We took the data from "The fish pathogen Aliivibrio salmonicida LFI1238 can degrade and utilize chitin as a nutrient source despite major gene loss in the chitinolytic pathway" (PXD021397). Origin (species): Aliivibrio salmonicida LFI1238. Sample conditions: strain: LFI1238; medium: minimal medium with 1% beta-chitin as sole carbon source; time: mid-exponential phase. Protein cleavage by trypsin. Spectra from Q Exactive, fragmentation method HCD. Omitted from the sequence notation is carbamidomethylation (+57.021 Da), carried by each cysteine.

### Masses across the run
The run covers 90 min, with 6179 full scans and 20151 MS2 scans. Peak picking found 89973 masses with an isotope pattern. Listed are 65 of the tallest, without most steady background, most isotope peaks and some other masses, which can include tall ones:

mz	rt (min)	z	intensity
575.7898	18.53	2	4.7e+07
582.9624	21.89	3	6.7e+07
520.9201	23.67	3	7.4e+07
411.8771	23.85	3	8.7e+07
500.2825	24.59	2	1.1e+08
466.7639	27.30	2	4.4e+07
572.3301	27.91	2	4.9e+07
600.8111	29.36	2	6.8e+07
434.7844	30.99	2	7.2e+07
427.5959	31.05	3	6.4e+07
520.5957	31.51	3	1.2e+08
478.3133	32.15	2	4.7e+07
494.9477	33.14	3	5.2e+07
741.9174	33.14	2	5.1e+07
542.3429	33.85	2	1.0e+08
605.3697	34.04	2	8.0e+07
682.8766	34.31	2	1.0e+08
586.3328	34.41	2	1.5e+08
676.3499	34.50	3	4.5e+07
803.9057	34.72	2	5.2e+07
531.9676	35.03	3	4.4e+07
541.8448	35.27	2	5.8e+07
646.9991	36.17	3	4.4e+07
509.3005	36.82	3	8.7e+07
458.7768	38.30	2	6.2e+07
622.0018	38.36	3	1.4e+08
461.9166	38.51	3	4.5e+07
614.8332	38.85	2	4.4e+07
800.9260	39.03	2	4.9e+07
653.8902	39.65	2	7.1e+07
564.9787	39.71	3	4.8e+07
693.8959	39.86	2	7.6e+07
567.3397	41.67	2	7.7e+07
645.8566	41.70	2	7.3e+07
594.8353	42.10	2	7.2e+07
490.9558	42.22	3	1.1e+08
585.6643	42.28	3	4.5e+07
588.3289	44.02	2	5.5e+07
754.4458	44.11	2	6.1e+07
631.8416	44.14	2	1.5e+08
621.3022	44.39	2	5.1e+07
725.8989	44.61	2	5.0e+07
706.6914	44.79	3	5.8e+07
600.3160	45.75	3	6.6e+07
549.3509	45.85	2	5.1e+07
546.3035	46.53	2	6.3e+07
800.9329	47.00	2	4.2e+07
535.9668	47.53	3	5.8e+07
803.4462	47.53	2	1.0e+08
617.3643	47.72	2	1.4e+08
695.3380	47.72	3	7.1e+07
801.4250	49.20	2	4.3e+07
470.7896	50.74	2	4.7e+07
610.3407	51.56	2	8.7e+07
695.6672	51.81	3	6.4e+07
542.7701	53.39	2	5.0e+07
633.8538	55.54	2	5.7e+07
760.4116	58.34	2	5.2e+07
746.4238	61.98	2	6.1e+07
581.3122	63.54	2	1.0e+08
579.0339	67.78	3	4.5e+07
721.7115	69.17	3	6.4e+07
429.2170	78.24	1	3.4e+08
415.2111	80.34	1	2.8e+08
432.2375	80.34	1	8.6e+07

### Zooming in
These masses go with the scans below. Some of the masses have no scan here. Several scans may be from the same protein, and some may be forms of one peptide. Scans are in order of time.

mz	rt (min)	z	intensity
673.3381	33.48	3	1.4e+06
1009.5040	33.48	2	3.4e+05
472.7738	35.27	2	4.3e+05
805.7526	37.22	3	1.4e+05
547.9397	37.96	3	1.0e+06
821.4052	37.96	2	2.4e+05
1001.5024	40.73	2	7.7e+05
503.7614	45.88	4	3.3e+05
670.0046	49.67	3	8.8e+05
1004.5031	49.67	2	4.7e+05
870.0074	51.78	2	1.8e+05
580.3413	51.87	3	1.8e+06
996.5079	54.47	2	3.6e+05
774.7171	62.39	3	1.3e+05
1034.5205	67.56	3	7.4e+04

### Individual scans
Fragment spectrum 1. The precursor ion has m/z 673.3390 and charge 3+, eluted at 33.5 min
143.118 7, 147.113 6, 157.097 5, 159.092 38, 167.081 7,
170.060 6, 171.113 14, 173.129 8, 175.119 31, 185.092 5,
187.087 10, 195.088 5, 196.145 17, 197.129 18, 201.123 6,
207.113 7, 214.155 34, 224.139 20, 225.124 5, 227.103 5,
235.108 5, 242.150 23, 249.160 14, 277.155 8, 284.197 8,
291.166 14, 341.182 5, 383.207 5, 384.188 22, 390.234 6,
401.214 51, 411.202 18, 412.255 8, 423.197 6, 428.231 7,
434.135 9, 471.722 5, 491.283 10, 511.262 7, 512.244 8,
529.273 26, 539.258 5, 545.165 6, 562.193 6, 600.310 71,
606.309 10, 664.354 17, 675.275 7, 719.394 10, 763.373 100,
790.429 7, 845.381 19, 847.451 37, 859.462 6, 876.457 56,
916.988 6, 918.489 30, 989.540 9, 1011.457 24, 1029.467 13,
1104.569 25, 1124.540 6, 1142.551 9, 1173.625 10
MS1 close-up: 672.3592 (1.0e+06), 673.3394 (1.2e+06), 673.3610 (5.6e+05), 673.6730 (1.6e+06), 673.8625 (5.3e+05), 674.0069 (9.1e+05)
Call: VALQGNM[Oxidation]DPSILYAQPER
P(correct): 99%
Fragment assignments: 175.119 -> y(1), 401.214 -> y(3), 529.273 -> y(4), 600.310 -> y(5), 763.373 -> y(6), 876.457 -> y(7), 989.540 -> y(8), 1173.625 -> y(10), 171.113 -> b(2), 284.197 -> b(3), 412.255 -> b(4), 845.381 -> b(8), 1029.467 -> b(10), 1142.551 -> b(11), 383.207 -> y(3)-H2O, 384.188 -> y(3)-NH3, 511.262 -> y(4)-H2O, 512.244 -> y(4)-NH3, 1011.457 -> b(10)-H2O, 1124.540 -> b(11)-H2O, 143.118 -> a(2), 157.097 -> int(PS-CO), 167.081 -> int(PS-H2O), 173.129 -> int(SI-CO), 185.092 -> int(PS), 201.123 -> int(SI), 207.113 -> int(YA-CO), 214.155 -> int(LQ-CO), 227.103 -> int(PE), 235.108 -> int(YA), 242.150 -> int(LQ), 249.160 -> int(LY-CO), 277.155 -> int(LY), 434.135 -> int(GNM[Oxidation]D)

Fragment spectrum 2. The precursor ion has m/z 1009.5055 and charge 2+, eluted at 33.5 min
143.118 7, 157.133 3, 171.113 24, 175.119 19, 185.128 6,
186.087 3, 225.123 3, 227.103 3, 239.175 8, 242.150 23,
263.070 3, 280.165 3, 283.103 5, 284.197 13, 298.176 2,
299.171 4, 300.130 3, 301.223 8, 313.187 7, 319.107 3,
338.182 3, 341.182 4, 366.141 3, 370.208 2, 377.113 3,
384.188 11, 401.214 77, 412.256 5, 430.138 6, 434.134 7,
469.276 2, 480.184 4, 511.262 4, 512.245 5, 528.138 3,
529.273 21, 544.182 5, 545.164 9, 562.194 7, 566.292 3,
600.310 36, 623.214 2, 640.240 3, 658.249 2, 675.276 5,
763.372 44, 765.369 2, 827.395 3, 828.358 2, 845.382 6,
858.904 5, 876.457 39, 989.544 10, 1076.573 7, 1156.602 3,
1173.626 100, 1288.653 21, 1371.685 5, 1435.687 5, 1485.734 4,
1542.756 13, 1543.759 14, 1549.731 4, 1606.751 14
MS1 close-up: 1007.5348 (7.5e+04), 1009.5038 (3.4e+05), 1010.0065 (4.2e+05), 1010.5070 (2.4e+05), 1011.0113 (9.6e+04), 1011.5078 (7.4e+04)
Same neutral mass as scan 1, in a different charge state and at about the same time. Shared peaks include that scan's y(1), y(3), y(4), y(5), y(6), y(7), y(8) and y(10).
Call: VALQGNM[Oxidation]DPSILYAQPER
P(correct): 99%
Fragment assignments: 175.119 -> y(1), 401.214 -> y(3), 529.273 -> y(4), 600.310 -> y(5), 763.372 -> y(6), 876.457 -> y(7), 989.544 -> y(8), 1076.573 -> y(9), 1173.626 -> y(10), 1288.653 -> y(11), 1435.687 -> y(12), 1549.731 -> y(13), 1606.751 -> y(14), 171.113 -> b(2), 284.197 -> b(3), 412.256 -> b(4), 469.276 -> b(5), 845.382 -> b(8), 384.188 -> y(3)-NH3, 511.262 -> y(4)-H2O, 512.245 -> y(4)-NH3, 1156.602 -> y(10)-NH3, 1371.685 -> y(12)-CH4SO, 1485.734 -> y(13)-CH4SO, 1542.756 -> y(14)-CH4SO, 858.904 -> y(15)-H2O++, 566.292 -> b(6)-NH3, 828.358 -> b(8)-NH3, 143.118 -> a(2), 157.133 -> int(AL-CO), 185.128 -> int(AL), 186.087 -> int(QG), 227.103 -> int(PE), 242.150 -> int(LQ), 263.070 -> int(M[Oxidation]D), 280.165 -> int(PSI-H2O), 298.176 -> int(PSI), 299.171 -> int(LQG), 300.130 -> int(QGN), 313.187 -> int(ALQ), 319.107 -> int(GNM[Oxidation]), 370.208 -> int(ALQG), 377.113 -> int(NM[Oxidation]D), 434.134 -> int(GNM[Oxidation]D), 1543.759 -> y(14)-CH4SO iso1

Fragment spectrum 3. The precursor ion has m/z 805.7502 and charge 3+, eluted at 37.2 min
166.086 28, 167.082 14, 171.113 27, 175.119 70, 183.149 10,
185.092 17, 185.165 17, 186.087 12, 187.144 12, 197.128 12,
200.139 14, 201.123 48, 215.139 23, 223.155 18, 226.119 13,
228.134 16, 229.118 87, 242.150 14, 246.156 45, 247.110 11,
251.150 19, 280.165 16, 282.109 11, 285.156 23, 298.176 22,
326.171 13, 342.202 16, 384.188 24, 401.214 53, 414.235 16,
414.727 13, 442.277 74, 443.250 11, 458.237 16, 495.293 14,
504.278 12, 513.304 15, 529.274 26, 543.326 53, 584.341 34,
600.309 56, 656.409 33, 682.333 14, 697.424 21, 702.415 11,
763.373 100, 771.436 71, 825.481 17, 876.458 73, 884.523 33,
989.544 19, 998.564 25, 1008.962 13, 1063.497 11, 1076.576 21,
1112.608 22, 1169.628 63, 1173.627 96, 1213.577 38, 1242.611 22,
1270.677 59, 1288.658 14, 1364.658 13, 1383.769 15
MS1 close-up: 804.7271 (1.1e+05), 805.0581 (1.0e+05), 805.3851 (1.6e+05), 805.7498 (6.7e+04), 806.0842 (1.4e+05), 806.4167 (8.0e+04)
Relative to scan 2, the neutral mass is about 397.23 Da heavier. The peaks in common include scan 2's y(4), y(5), y(6), y(7), y(8), y(9), y(10) and y(11). Moved by the same mass: that scan's b(8) to 1242.611 (b(12) here).
Call: IGDKVALQGNMDPSILYAQPER
P(correct): 99%
Fragment assignments: 175.119 -> y(1), 401.214 -> y(3), 529.274 -> y(4), 600.309 -> y(5), 763.373 -> y(6), 876.458 -> y(7), 989.544 -> y(8), 1076.576 -> y(9), 1173.627 -> y(10), 1288.658 -> y(11), 171.113 -> b(2), 414.235 -> b(4), 513.304 -> b(5), 584.341 -> b(6), 697.424 -> b(7), 825.481 -> b(8), 1242.611 -> b(12), 384.188 -> y(3)-NH3, 495.293 -> b(5)-H2O, 280.165 -> int(PSI-H2O), 298.176 -> int(PSI)
Probable second peptide in the scan: VEITGNNIDITPGIR, charge 2, m/z 806.44; its peaks: 229.118 -> b(2), 342.202 -> b(3), 442.277 -> y(4), 443.250 -> b(4), 543.326 -> y(5), 656.409 -> y(6), 771.436 -> y(7), 884.523 -> y(8), 998.564 -> y(9), 1112.608 -> y(10), 1169.628 -> y(11), 1270.677 -> y(12)

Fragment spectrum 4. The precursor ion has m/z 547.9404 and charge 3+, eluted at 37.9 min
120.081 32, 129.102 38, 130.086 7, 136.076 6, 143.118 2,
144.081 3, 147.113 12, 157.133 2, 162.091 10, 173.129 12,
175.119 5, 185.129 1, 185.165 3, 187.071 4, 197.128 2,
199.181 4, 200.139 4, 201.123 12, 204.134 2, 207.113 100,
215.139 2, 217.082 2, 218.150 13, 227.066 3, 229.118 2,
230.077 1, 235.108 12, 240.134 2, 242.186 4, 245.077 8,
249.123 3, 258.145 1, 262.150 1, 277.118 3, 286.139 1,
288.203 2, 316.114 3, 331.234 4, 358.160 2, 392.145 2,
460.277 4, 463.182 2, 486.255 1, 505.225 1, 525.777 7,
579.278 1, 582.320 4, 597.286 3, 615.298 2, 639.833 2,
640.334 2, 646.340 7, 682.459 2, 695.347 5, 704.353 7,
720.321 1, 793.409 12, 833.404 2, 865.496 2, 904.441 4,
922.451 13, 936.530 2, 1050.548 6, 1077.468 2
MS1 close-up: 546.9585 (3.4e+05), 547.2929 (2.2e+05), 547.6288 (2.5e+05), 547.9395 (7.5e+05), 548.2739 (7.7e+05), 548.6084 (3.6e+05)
Call: SFEDIKEFGEEIAK
P(correct): 99%
Fragment assignments: 147.113 -> y(1), 218.150 -> y(2), 331.234 -> y(3), 460.277 -> y(4), 646.340 -> y(6), 793.409 -> y(7), 922.451 -> y(8), 1050.548 -> y(9), 525.777 -> y(9)++, 582.320 -> y(10)++, 639.833 -> y(11)++, 704.353 -> y(12)++, 235.108 -> b(2), 129.102 -> y(1)-H2O, 130.086 -> y(1)-NH3, 200.139 -> y(2)-H2O, 201.123 -> y(2)-NH3, 904.441 -> y(8)-H2O, 695.347 -> y(12)-H2O++, 207.113 -> a(2), 157.133 -> int(IA-CO), 185.129 -> int(IA), 187.071 -> int(GE), 217.082 -> int(ED-CO), 227.066 -> int(ED-H2O), 229.118 -> int(DI), 240.134 -> int(KE-H2O), 242.186 -> int(IK), 245.077 -> int(ED), 249.123 -> int(FE-CO), 258.145 -> int(KE), 277.118 -> int(FE), 316.114 -> int(GEE), 358.160 -> int(EDI), 392.145 -> int(FED), 463.182 -> int(EFGE), 486.255 -> int(EDIK), 120.081 -> Imm-F, 640.334 -> y(11)++ iso1

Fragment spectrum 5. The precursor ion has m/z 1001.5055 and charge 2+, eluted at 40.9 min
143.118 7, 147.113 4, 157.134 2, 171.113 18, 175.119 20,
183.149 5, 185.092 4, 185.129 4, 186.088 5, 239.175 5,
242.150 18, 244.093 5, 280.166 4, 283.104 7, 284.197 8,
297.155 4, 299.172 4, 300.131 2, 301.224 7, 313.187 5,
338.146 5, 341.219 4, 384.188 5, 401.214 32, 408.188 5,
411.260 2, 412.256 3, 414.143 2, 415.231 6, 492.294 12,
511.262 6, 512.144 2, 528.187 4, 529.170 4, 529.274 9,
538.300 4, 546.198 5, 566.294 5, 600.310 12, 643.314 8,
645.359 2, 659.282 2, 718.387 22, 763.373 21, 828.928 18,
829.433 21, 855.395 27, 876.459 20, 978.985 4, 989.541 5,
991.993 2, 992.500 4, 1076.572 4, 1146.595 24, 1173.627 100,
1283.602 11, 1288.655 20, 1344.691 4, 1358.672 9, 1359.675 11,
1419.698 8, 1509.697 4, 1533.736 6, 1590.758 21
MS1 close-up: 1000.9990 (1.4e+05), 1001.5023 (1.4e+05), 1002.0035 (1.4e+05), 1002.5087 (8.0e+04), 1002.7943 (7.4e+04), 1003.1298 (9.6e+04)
Compared with scan 1, this peptide measures about 16.00 Da lighter. Recurring here: that scan's y(1), y(3), y(4), y(5), y(6), y(7), y(8) and y(10).
Call: VALQGNMDPSILYAQPER
P(correct): 99%
Fragment assignments: 175.119 -> y(1), 401.214 -> y(3), 529.274 -> y(4), 600.310 -> y(5), 763.373 -> y(6), 876.459 -> y(7), 989.541 -> y(8), 1076.572 -> y(9), 1173.627 -> y(10), 1288.655 -> y(11), 1419.698 -> y(12), 1533.736 -> y(13), 1590.758 -> y(14), 171.113 -> b(2), 284.197 -> b(3), 412.256 -> b(4), 384.188 -> y(3)-NH3, 511.262 -> y(4)-H2O, 566.294 -> b(6)-NH3, 143.118 -> a(2), 992.500 -> parent-H2O++, 157.134 -> int(AL-CO), 185.092 -> int(PS), 185.129 -> int(AL), 186.088 -> int(QG), 242.150 -> int(LQ), 297.155 -> int(AQP), 299.172 -> int(LQG), 300.131 -> int(QGN), 313.187 -> int(ALQ), 411.260 -> int(PSIL), 645.359 -> int(PSILYA)

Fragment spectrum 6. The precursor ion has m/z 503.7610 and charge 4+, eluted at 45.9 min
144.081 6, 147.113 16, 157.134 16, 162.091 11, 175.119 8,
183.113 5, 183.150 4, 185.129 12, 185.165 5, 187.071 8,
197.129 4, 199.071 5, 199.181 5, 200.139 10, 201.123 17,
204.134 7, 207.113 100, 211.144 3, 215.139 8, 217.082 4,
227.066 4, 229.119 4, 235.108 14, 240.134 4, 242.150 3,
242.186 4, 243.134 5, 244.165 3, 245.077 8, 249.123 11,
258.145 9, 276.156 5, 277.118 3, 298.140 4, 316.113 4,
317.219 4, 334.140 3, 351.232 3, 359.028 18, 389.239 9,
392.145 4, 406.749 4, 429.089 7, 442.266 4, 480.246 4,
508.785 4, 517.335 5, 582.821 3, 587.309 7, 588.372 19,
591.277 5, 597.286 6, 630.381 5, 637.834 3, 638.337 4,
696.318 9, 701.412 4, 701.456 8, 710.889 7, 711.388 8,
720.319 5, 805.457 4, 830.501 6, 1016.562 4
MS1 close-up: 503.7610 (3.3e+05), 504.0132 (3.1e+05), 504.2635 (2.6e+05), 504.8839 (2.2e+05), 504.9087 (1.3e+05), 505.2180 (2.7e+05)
Against scan 4, the neutral mass is about 370.22 Da heavier. Shared peaks include that scan's b(2) and y(1). Shifted by that mass, divided by the ion's charge: scan 4's y(2) to 588.372 (y(5) here), y(3) to 701.456 (y(6) here), y(4) to 830.501 (y(7) here), y(6) to 1016.562 (y(9) here), y(9)++ to 710.889 (y(12)++ here).
Call: SFEDIKEFGEEIAKLEK
P(correct): 99%
Fragment assignments: 147.113 -> y(1), 276.156 -> y(2), 389.239 -> y(3), 517.335 -> y(4), 588.372 -> y(5), 701.456 -> y(6), 351.232 -> y(6)++, 830.501 -> y(7), 1016.562 -> y(9), 508.785 -> y(9)++, 710.889 -> y(12)++, 235.108 -> b(2), 258.145 -> y(2)-H2O, 406.749 -> y(7)-H2O++, 637.834 -> y(11)-H2O++, 207.113 -> a(2), 157.134 -> int(IA-CO), 185.129 -> int(IA), 187.071 -> int(GE), 200.139 -> int(AK), 201.123 -> int(DI-CO), 215.139 -> int(EI-CO), 217.082 -> int(ED-CO), 227.066 -> int(ED-H2O), 229.119 -> int(DI), 242.186 -> int(IK), 243.134 -> int(EI), 245.077 -> int(ED), 249.123 -> int(FE-CO), 277.118 -> int(FE), 316.113 -> int(GEE), 334.140 -> int(EFG), 392.145 -> int(FED), 442.266 -> int(EIAK), 638.337 -> y(11)-H2O++ iso1, 711.388 -> y(12)++ iso1

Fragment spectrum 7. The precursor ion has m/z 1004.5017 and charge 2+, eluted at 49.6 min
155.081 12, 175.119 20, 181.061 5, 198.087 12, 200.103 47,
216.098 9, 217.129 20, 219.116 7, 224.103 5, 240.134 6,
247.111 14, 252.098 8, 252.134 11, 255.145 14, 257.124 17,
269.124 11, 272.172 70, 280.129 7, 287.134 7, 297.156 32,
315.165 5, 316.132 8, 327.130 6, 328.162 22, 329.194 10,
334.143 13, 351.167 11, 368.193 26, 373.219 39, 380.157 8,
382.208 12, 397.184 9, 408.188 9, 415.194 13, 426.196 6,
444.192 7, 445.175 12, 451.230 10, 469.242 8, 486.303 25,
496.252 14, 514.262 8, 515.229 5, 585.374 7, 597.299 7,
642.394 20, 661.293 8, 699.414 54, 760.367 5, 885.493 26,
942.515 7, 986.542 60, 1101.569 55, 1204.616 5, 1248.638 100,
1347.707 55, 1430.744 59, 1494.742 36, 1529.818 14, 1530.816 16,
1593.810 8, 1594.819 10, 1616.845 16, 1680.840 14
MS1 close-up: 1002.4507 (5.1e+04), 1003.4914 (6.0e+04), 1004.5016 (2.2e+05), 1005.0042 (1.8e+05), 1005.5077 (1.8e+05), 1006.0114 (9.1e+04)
Call: AGAQSVM[Oxidation]VFDTWGGVLTPR
P(correct): 99%
Fragment assignments: 175.119 -> y(1), 272.172 -> y(2), 373.219 -> y(3), 486.303 -> y(4), 585.374 -> y(5), 642.394 -> y(6), 699.414 -> y(7), 885.493 -> y(8), 986.542 -> y(9), 1101.569 -> y(10), 1248.638 -> y(11), 1347.707 -> y(12), 1494.742 -> y(13), 1593.810 -> y(14), 1680.840 -> y(15), 200.103 -> b(3), 328.162 -> b(4), 415.194 -> b(5), 514.262 -> b(6), 661.293 -> b(7), 760.367 -> b(8), 255.145 -> y(2)-NH3, 1430.744 -> y(13)-CH4SO, 1529.818 -> y(14)-CH4SO, 1616.845 -> y(15)-CH4SO, 397.184 -> b(5)-H2O, 496.252 -> b(6)-H2O, 597.299 -> b(7)-CH4SO, 198.087 -> int(QS-H2O), 216.098 -> int(QS), 219.116 -> int(VM[Oxidation]-CO), 247.111 -> int(VM[Oxidation]), 257.124 -> int(GAQ), 269.124 -> int(AQS-H2O), 287.134 -> int(AQS), 297.156 -> int(QSV-H2O), 315.165 -> int(QSV), 316.132 -> int(SVM[Oxidation]-H2O), 334.143 -> int(SVM[Oxidation]), 1530.816 -> y(14)-CH4SO iso1, 1594.819 -> y(14) iso1

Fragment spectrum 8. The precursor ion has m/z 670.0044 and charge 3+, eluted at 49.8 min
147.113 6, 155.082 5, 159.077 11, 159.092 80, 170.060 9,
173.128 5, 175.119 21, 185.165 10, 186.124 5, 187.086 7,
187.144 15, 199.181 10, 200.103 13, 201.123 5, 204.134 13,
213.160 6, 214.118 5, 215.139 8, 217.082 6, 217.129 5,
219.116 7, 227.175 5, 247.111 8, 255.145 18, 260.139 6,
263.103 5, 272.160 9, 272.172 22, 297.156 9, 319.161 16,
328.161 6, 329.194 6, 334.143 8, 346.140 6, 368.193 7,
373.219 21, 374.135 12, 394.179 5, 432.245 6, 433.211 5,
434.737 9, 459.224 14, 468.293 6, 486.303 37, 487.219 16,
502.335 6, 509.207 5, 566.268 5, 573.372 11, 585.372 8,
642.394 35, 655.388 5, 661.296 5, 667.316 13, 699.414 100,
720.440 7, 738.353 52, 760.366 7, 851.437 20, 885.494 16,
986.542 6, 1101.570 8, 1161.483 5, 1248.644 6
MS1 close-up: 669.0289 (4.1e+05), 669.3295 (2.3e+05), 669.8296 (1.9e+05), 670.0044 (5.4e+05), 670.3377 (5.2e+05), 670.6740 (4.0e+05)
Same neutral mass as scan 7, in a different charge state and at about the same time. The peaks in common include scan 7's y(4), y(5), y(6), y(7), y(8), y(9), y(10) and y(11).
Call: AGAQSVM[Oxidation]VFDTWGGVLTPR
P(correct): 99%
Fragment assignments: 175.119 -> y(1), 272.172 -> y(2), 373.219 -> y(3), 486.303 -> y(4), 585.372 -> y(5), 642.394 -> y(6), 699.414 -> y(7), 885.494 -> y(8), 986.542 -> y(9), 1101.570 -> y(10), 1248.644 -> y(11), 200.103 -> b(3), 328.161 -> b(4), 661.296 -> b(7), 760.366 -> b(8), 255.145 -> y(2)-NH3, 468.293 -> y(4)-H2O, 434.737 -> y(8)-NH3++, 185.165 -> int(VL-CO), 187.144 -> int(LT-CO), 213.160 -> int(VL), 214.118 -> int(GGV), 215.139 -> int(LT), 217.082 -> int(DT), 219.116 -> int(VM[Oxidation]-CO), 247.111 -> int(VM[Oxidation]), 263.103 -> int(FD), 334.143 -> int(SVM[Oxidation]), 394.179 -> int(M[Oxidation]VF), 433.211 -> int(SVM[Oxidation]V), 509.207 -> int(M[Oxidation]VFD), 159.092 -> Imm-W

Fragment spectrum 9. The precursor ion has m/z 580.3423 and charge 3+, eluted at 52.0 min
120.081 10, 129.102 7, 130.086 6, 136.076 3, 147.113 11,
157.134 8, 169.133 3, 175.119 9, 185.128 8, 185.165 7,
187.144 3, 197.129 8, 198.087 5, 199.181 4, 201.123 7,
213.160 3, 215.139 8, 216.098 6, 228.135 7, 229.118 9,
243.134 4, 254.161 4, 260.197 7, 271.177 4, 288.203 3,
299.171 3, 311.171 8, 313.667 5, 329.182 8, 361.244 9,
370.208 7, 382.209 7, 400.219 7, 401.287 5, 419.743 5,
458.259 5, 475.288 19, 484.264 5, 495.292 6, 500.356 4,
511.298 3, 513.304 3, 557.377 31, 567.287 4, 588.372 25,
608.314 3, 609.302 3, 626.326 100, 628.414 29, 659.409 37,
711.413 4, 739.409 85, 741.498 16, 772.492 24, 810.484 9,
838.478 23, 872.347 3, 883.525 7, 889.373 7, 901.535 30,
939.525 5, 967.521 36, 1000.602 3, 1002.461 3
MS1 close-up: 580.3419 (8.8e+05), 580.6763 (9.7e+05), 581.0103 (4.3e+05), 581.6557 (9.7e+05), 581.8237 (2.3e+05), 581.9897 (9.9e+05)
Call: RPVSADLVELALNTIK
P(correct): 99%
Fragment assignments: 147.113 -> y(1), 260.197 -> y(2), 361.244 -> y(3), 475.288 -> y(4), 588.372 -> y(5), 659.409 -> y(6), 772.492 -> y(7), 901.535 -> y(8), 1000.602 -> y(9), 254.161 -> b(2), 511.298 -> b(5), 626.326 -> b(6), 313.667 -> b(6)++, 739.409 -> b(7), 370.208 -> b(7)++, 838.478 -> b(8), 419.743 -> b(8)++, 967.521 -> b(9), 484.264 -> b(9)++, 129.102 -> y(1)-H2O, 130.086 -> y(1)-NH3, 458.259 -> y(4)-NH3, 883.525 -> y(8)-H2O, 608.314 -> b(6)-H2O, 609.302 -> b(6)-NH3, 711.413 -> a(7), 810.484 -> a(8), 939.525 -> a(9), 157.134 -> int(LA-CO), 169.133 -> int(PV-CO), 185.128 -> int(LA), 185.165 -> int(LV-CO), 187.144 -> int(TI-CO), 197.129 -> int(PV), 198.087 -> int(NT-H2O), 201.123 -> int(DL-CO), 213.160 -> int(LV), 215.139 -> int(TI), 216.098 -> int(NT), 228.135 -> int(LN), 229.118 -> int(DL), 243.134 -> int(EL), 299.171 -> int(ALN), 311.171 -> int(LNT-H2O), 329.182 -> int(LNT), 400.219 -> int(ALNT)

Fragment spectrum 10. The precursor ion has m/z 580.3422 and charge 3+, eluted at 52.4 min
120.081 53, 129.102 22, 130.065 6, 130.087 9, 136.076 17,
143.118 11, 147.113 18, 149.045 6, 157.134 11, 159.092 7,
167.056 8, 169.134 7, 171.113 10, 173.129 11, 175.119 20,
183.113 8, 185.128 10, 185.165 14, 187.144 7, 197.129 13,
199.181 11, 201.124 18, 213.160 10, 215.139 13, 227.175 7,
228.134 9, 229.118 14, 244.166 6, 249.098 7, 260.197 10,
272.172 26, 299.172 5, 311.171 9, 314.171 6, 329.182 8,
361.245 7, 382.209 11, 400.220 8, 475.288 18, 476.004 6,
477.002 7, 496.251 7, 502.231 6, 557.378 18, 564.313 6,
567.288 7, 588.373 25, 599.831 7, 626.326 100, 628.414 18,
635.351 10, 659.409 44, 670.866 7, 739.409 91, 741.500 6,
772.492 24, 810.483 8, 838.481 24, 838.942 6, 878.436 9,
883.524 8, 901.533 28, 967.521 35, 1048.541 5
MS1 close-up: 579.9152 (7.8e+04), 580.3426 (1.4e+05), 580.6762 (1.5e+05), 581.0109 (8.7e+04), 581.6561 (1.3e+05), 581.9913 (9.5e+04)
The same precursor as scan 9 and at about the same time. Recurring here: scan 9's y(1), y(2), y(3), y(4), y(5), y(6), y(7) and y(8).
Call: RPVSADLVELALNTIK
P(correct): 99%
Fragment assignments: 147.113 -> y(1), 260.197 -> y(2), 361.245 -> y(3), 475.288 -> y(4), 588.373 -> y(5), 659.409 -> y(6), 772.492 -> y(7), 901.533 -> y(8), 626.326 -> b(6), 739.409 -> b(7), 838.481 -> b(8), 967.521 -> b(9), 129.102 -> y(1)-H2O, 130.087 -> y(1)-NH3, 883.524 -> y(8)-H2O, 810.483 -> a(8), 157.134 -> int(LA-CO), 169.134 -> int(PV-CO), 185.128 -> int(LA), 185.165 -> int(LV-CO), 187.144 -> int(TI-CO), 197.129 -> int(PV), 201.124 -> int(DL-CO), 213.160 -> int(LV), 215.139 -> int(TI), 228.134 -> int(LN), 229.118 -> int(DL), 299.172 -> int(ALN), 311.171 -> int(LNT-H2O), 314.171 -> int(ELA), 329.182 -> int(LNT), 400.220 -> int(ALNT)

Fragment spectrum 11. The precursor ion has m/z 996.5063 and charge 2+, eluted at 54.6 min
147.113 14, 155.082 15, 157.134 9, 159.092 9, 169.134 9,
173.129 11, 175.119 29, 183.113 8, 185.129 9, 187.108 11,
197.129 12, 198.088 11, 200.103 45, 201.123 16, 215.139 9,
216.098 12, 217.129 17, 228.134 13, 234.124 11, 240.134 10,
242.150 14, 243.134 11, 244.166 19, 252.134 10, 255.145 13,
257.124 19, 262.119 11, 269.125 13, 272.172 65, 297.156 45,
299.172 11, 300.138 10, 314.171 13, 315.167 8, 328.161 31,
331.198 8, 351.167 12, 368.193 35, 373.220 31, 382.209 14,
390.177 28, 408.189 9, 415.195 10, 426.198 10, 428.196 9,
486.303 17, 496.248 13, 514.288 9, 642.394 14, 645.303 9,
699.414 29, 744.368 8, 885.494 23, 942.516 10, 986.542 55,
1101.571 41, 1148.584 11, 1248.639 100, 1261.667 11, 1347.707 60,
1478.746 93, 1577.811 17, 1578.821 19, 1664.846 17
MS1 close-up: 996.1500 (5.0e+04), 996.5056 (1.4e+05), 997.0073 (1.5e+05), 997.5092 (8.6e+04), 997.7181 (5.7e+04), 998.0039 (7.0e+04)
Compared with scan 7, this peptide measures about 15.99 Da lighter. Recurring here: that scan's y(4), y(6), y(7), y(8), y(9), y(10), y(11) and y(12). Shifted by that mass: that scan's b(7) to 645.303, b(8) to 744.368, y(13) to 1478.746, y(14) to 1577.811, y(15) to 1664.846.
Call: AGAQSVMVFDTWGGVLTPR
P(correct): 99%
Fragment assignments: 175.119 -> y(1), 272.172 -> y(2), 373.220 -> y(3), 486.303 -> y(4), 642.394 -> y(6), 699.414 -> y(7), 885.494 -> y(8), 986.542 -> y(9), 1101.571 -> y(10), 1248.639 -> y(11), 1347.707 -> y(12), 1478.746 -> y(13), 1577.811 -> y(14), 1664.846 -> y(15), 200.103 -> b(3), 328.161 -> b(4), 415.195 -> b(5), 645.303 -> b(7), 744.368 -> b(8), 255.145 -> y(2)-NH3, 496.248 -> b(6)-H2O, 187.108 -> int(SV), 197.129 -> int(LT-H2O), 198.088 -> int(QS-H2O), 215.139 -> int(LT), 216.098 -> int(QS), 257.124 -> int(GAQ), 297.156 -> int(QSV-H2O), 315.167 -> int(QSV), 159.092 -> Imm-W, 1578.821 -> y(14) iso1

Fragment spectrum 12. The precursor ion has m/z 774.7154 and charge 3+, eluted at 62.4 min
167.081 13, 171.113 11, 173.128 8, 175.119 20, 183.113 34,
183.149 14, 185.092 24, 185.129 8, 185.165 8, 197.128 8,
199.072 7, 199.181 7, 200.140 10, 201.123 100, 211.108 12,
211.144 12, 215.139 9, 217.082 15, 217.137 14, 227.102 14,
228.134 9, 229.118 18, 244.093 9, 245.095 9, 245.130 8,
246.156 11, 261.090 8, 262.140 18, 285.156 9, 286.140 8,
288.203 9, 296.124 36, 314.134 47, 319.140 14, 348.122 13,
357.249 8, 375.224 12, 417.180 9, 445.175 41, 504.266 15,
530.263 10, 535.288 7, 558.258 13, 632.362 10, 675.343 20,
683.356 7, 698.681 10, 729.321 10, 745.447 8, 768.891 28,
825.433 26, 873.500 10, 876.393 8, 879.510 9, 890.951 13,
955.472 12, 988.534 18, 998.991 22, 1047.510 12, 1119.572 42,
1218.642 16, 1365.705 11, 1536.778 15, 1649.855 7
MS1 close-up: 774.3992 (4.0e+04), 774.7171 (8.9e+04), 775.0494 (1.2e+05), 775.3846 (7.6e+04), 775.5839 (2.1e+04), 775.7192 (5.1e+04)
Call: EVPSEMIGNFVMDQLKELDK
P(correct): 99%
Fragment assignments: 262.140 -> y(2), 375.224 -> y(3), 504.266 -> y(4), 632.362 -> y(5), 745.447 -> y(6), 873.500 -> y(7), 988.534 -> y(8), 1119.572 -> y(9), 1218.642 -> y(10), 1365.705 -> y(11), 683.356 -> y(11)++, 1536.778 -> y(13), 768.891 -> y(13)++, 1649.855 -> y(14), 825.433 -> y(14)++, 890.951 -> y(15)++, 955.472 -> y(16)++, 998.991 -> y(17)++, 1047.510 -> y(18)++, 698.681 -> y(18)+++, 229.118 -> b(2), 211.108 -> b(2)-H2O, 201.123 -> a(2), 167.081 -> int(PS-H2O), 171.113 -> int(IG), 185.092 -> int(PS), 197.128 -> int(VP), 199.072 -> int(SE-H2O), 217.082 -> int(SE), 217.137 -> int(MI-CO), 244.093 -> int(DQ), 245.130 -> int(MI), 261.090 -> int(EM), 285.156 -> int(IGN), 296.124 -> int(PSE-H2O), 314.134 -> int(PSE), 319.140 -> int(GNF), 348.122 -> int(SEM), 445.175 -> int(PSEM), 558.258 -> int(PSEMI)

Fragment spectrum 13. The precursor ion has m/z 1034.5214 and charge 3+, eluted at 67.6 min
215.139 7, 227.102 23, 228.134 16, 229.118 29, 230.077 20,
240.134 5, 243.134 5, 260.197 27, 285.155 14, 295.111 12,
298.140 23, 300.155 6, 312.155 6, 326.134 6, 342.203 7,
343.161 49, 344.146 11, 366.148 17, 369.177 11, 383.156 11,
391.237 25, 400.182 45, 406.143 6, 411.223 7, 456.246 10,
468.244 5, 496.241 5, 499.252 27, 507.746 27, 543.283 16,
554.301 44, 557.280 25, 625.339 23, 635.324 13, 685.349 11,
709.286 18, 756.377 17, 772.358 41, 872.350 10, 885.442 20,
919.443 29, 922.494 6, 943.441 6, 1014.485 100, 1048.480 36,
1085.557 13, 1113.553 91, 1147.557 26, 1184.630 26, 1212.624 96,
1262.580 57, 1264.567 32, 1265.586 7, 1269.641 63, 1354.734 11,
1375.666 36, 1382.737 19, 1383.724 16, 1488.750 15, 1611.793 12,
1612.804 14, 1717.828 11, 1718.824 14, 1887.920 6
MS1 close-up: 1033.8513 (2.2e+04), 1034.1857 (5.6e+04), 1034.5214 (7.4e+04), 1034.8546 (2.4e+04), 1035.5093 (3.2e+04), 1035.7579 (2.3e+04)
Call: no confident match

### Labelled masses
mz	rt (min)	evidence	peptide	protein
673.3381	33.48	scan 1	VALQGNM[Oxidation]DPSILYAQPER	hemE
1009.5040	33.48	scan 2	VALQGNM[Oxidation]DPSILYAQPER	hemE
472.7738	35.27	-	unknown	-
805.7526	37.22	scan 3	IGDKVALQGNMDPSILYAQPER	hemE
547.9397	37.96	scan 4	SFEDIKEFGEEIAK	nrdR
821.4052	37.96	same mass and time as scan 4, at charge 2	SFEDIKEFGEEIAK	nrdR
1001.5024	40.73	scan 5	VALQGNMDPSILYAQPER	hemE
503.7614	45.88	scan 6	SFEDIKEFGEEIAKLEK	nrdR
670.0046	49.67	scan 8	AGAQSVM[Oxidation]VFDTWGGVLTPR	hemE
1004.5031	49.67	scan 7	AGAQSVM[Oxidation]VFDTWGGVLTPR	hemE
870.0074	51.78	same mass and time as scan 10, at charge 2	RPVSADLVELALNTIK	nrdR
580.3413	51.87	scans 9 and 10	RPVSADLVELALNTIK	nrdR
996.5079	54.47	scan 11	AGAQSVMVFDTWGGVLTPR	hemE
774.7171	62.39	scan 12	EVPSEMIGNFVMDQLKELDK	nrdR
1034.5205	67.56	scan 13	unknown	-

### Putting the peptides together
- Scans 1, 2, 3, 5, 7, 8 and 11: 3 peptides of Uroporphyrinogen decarboxylase (hemE, B6ENB7). These scans cover residues 199-217 and 282-303 of its 355 residues.
- Scans 4, 6, 9, 10 and 12: 4 peptides of Transcriptional repressor NrdR (nrdR, B6EI95). These scans cover residues 77-92, 102-121 and 133-149 of its 149 residues.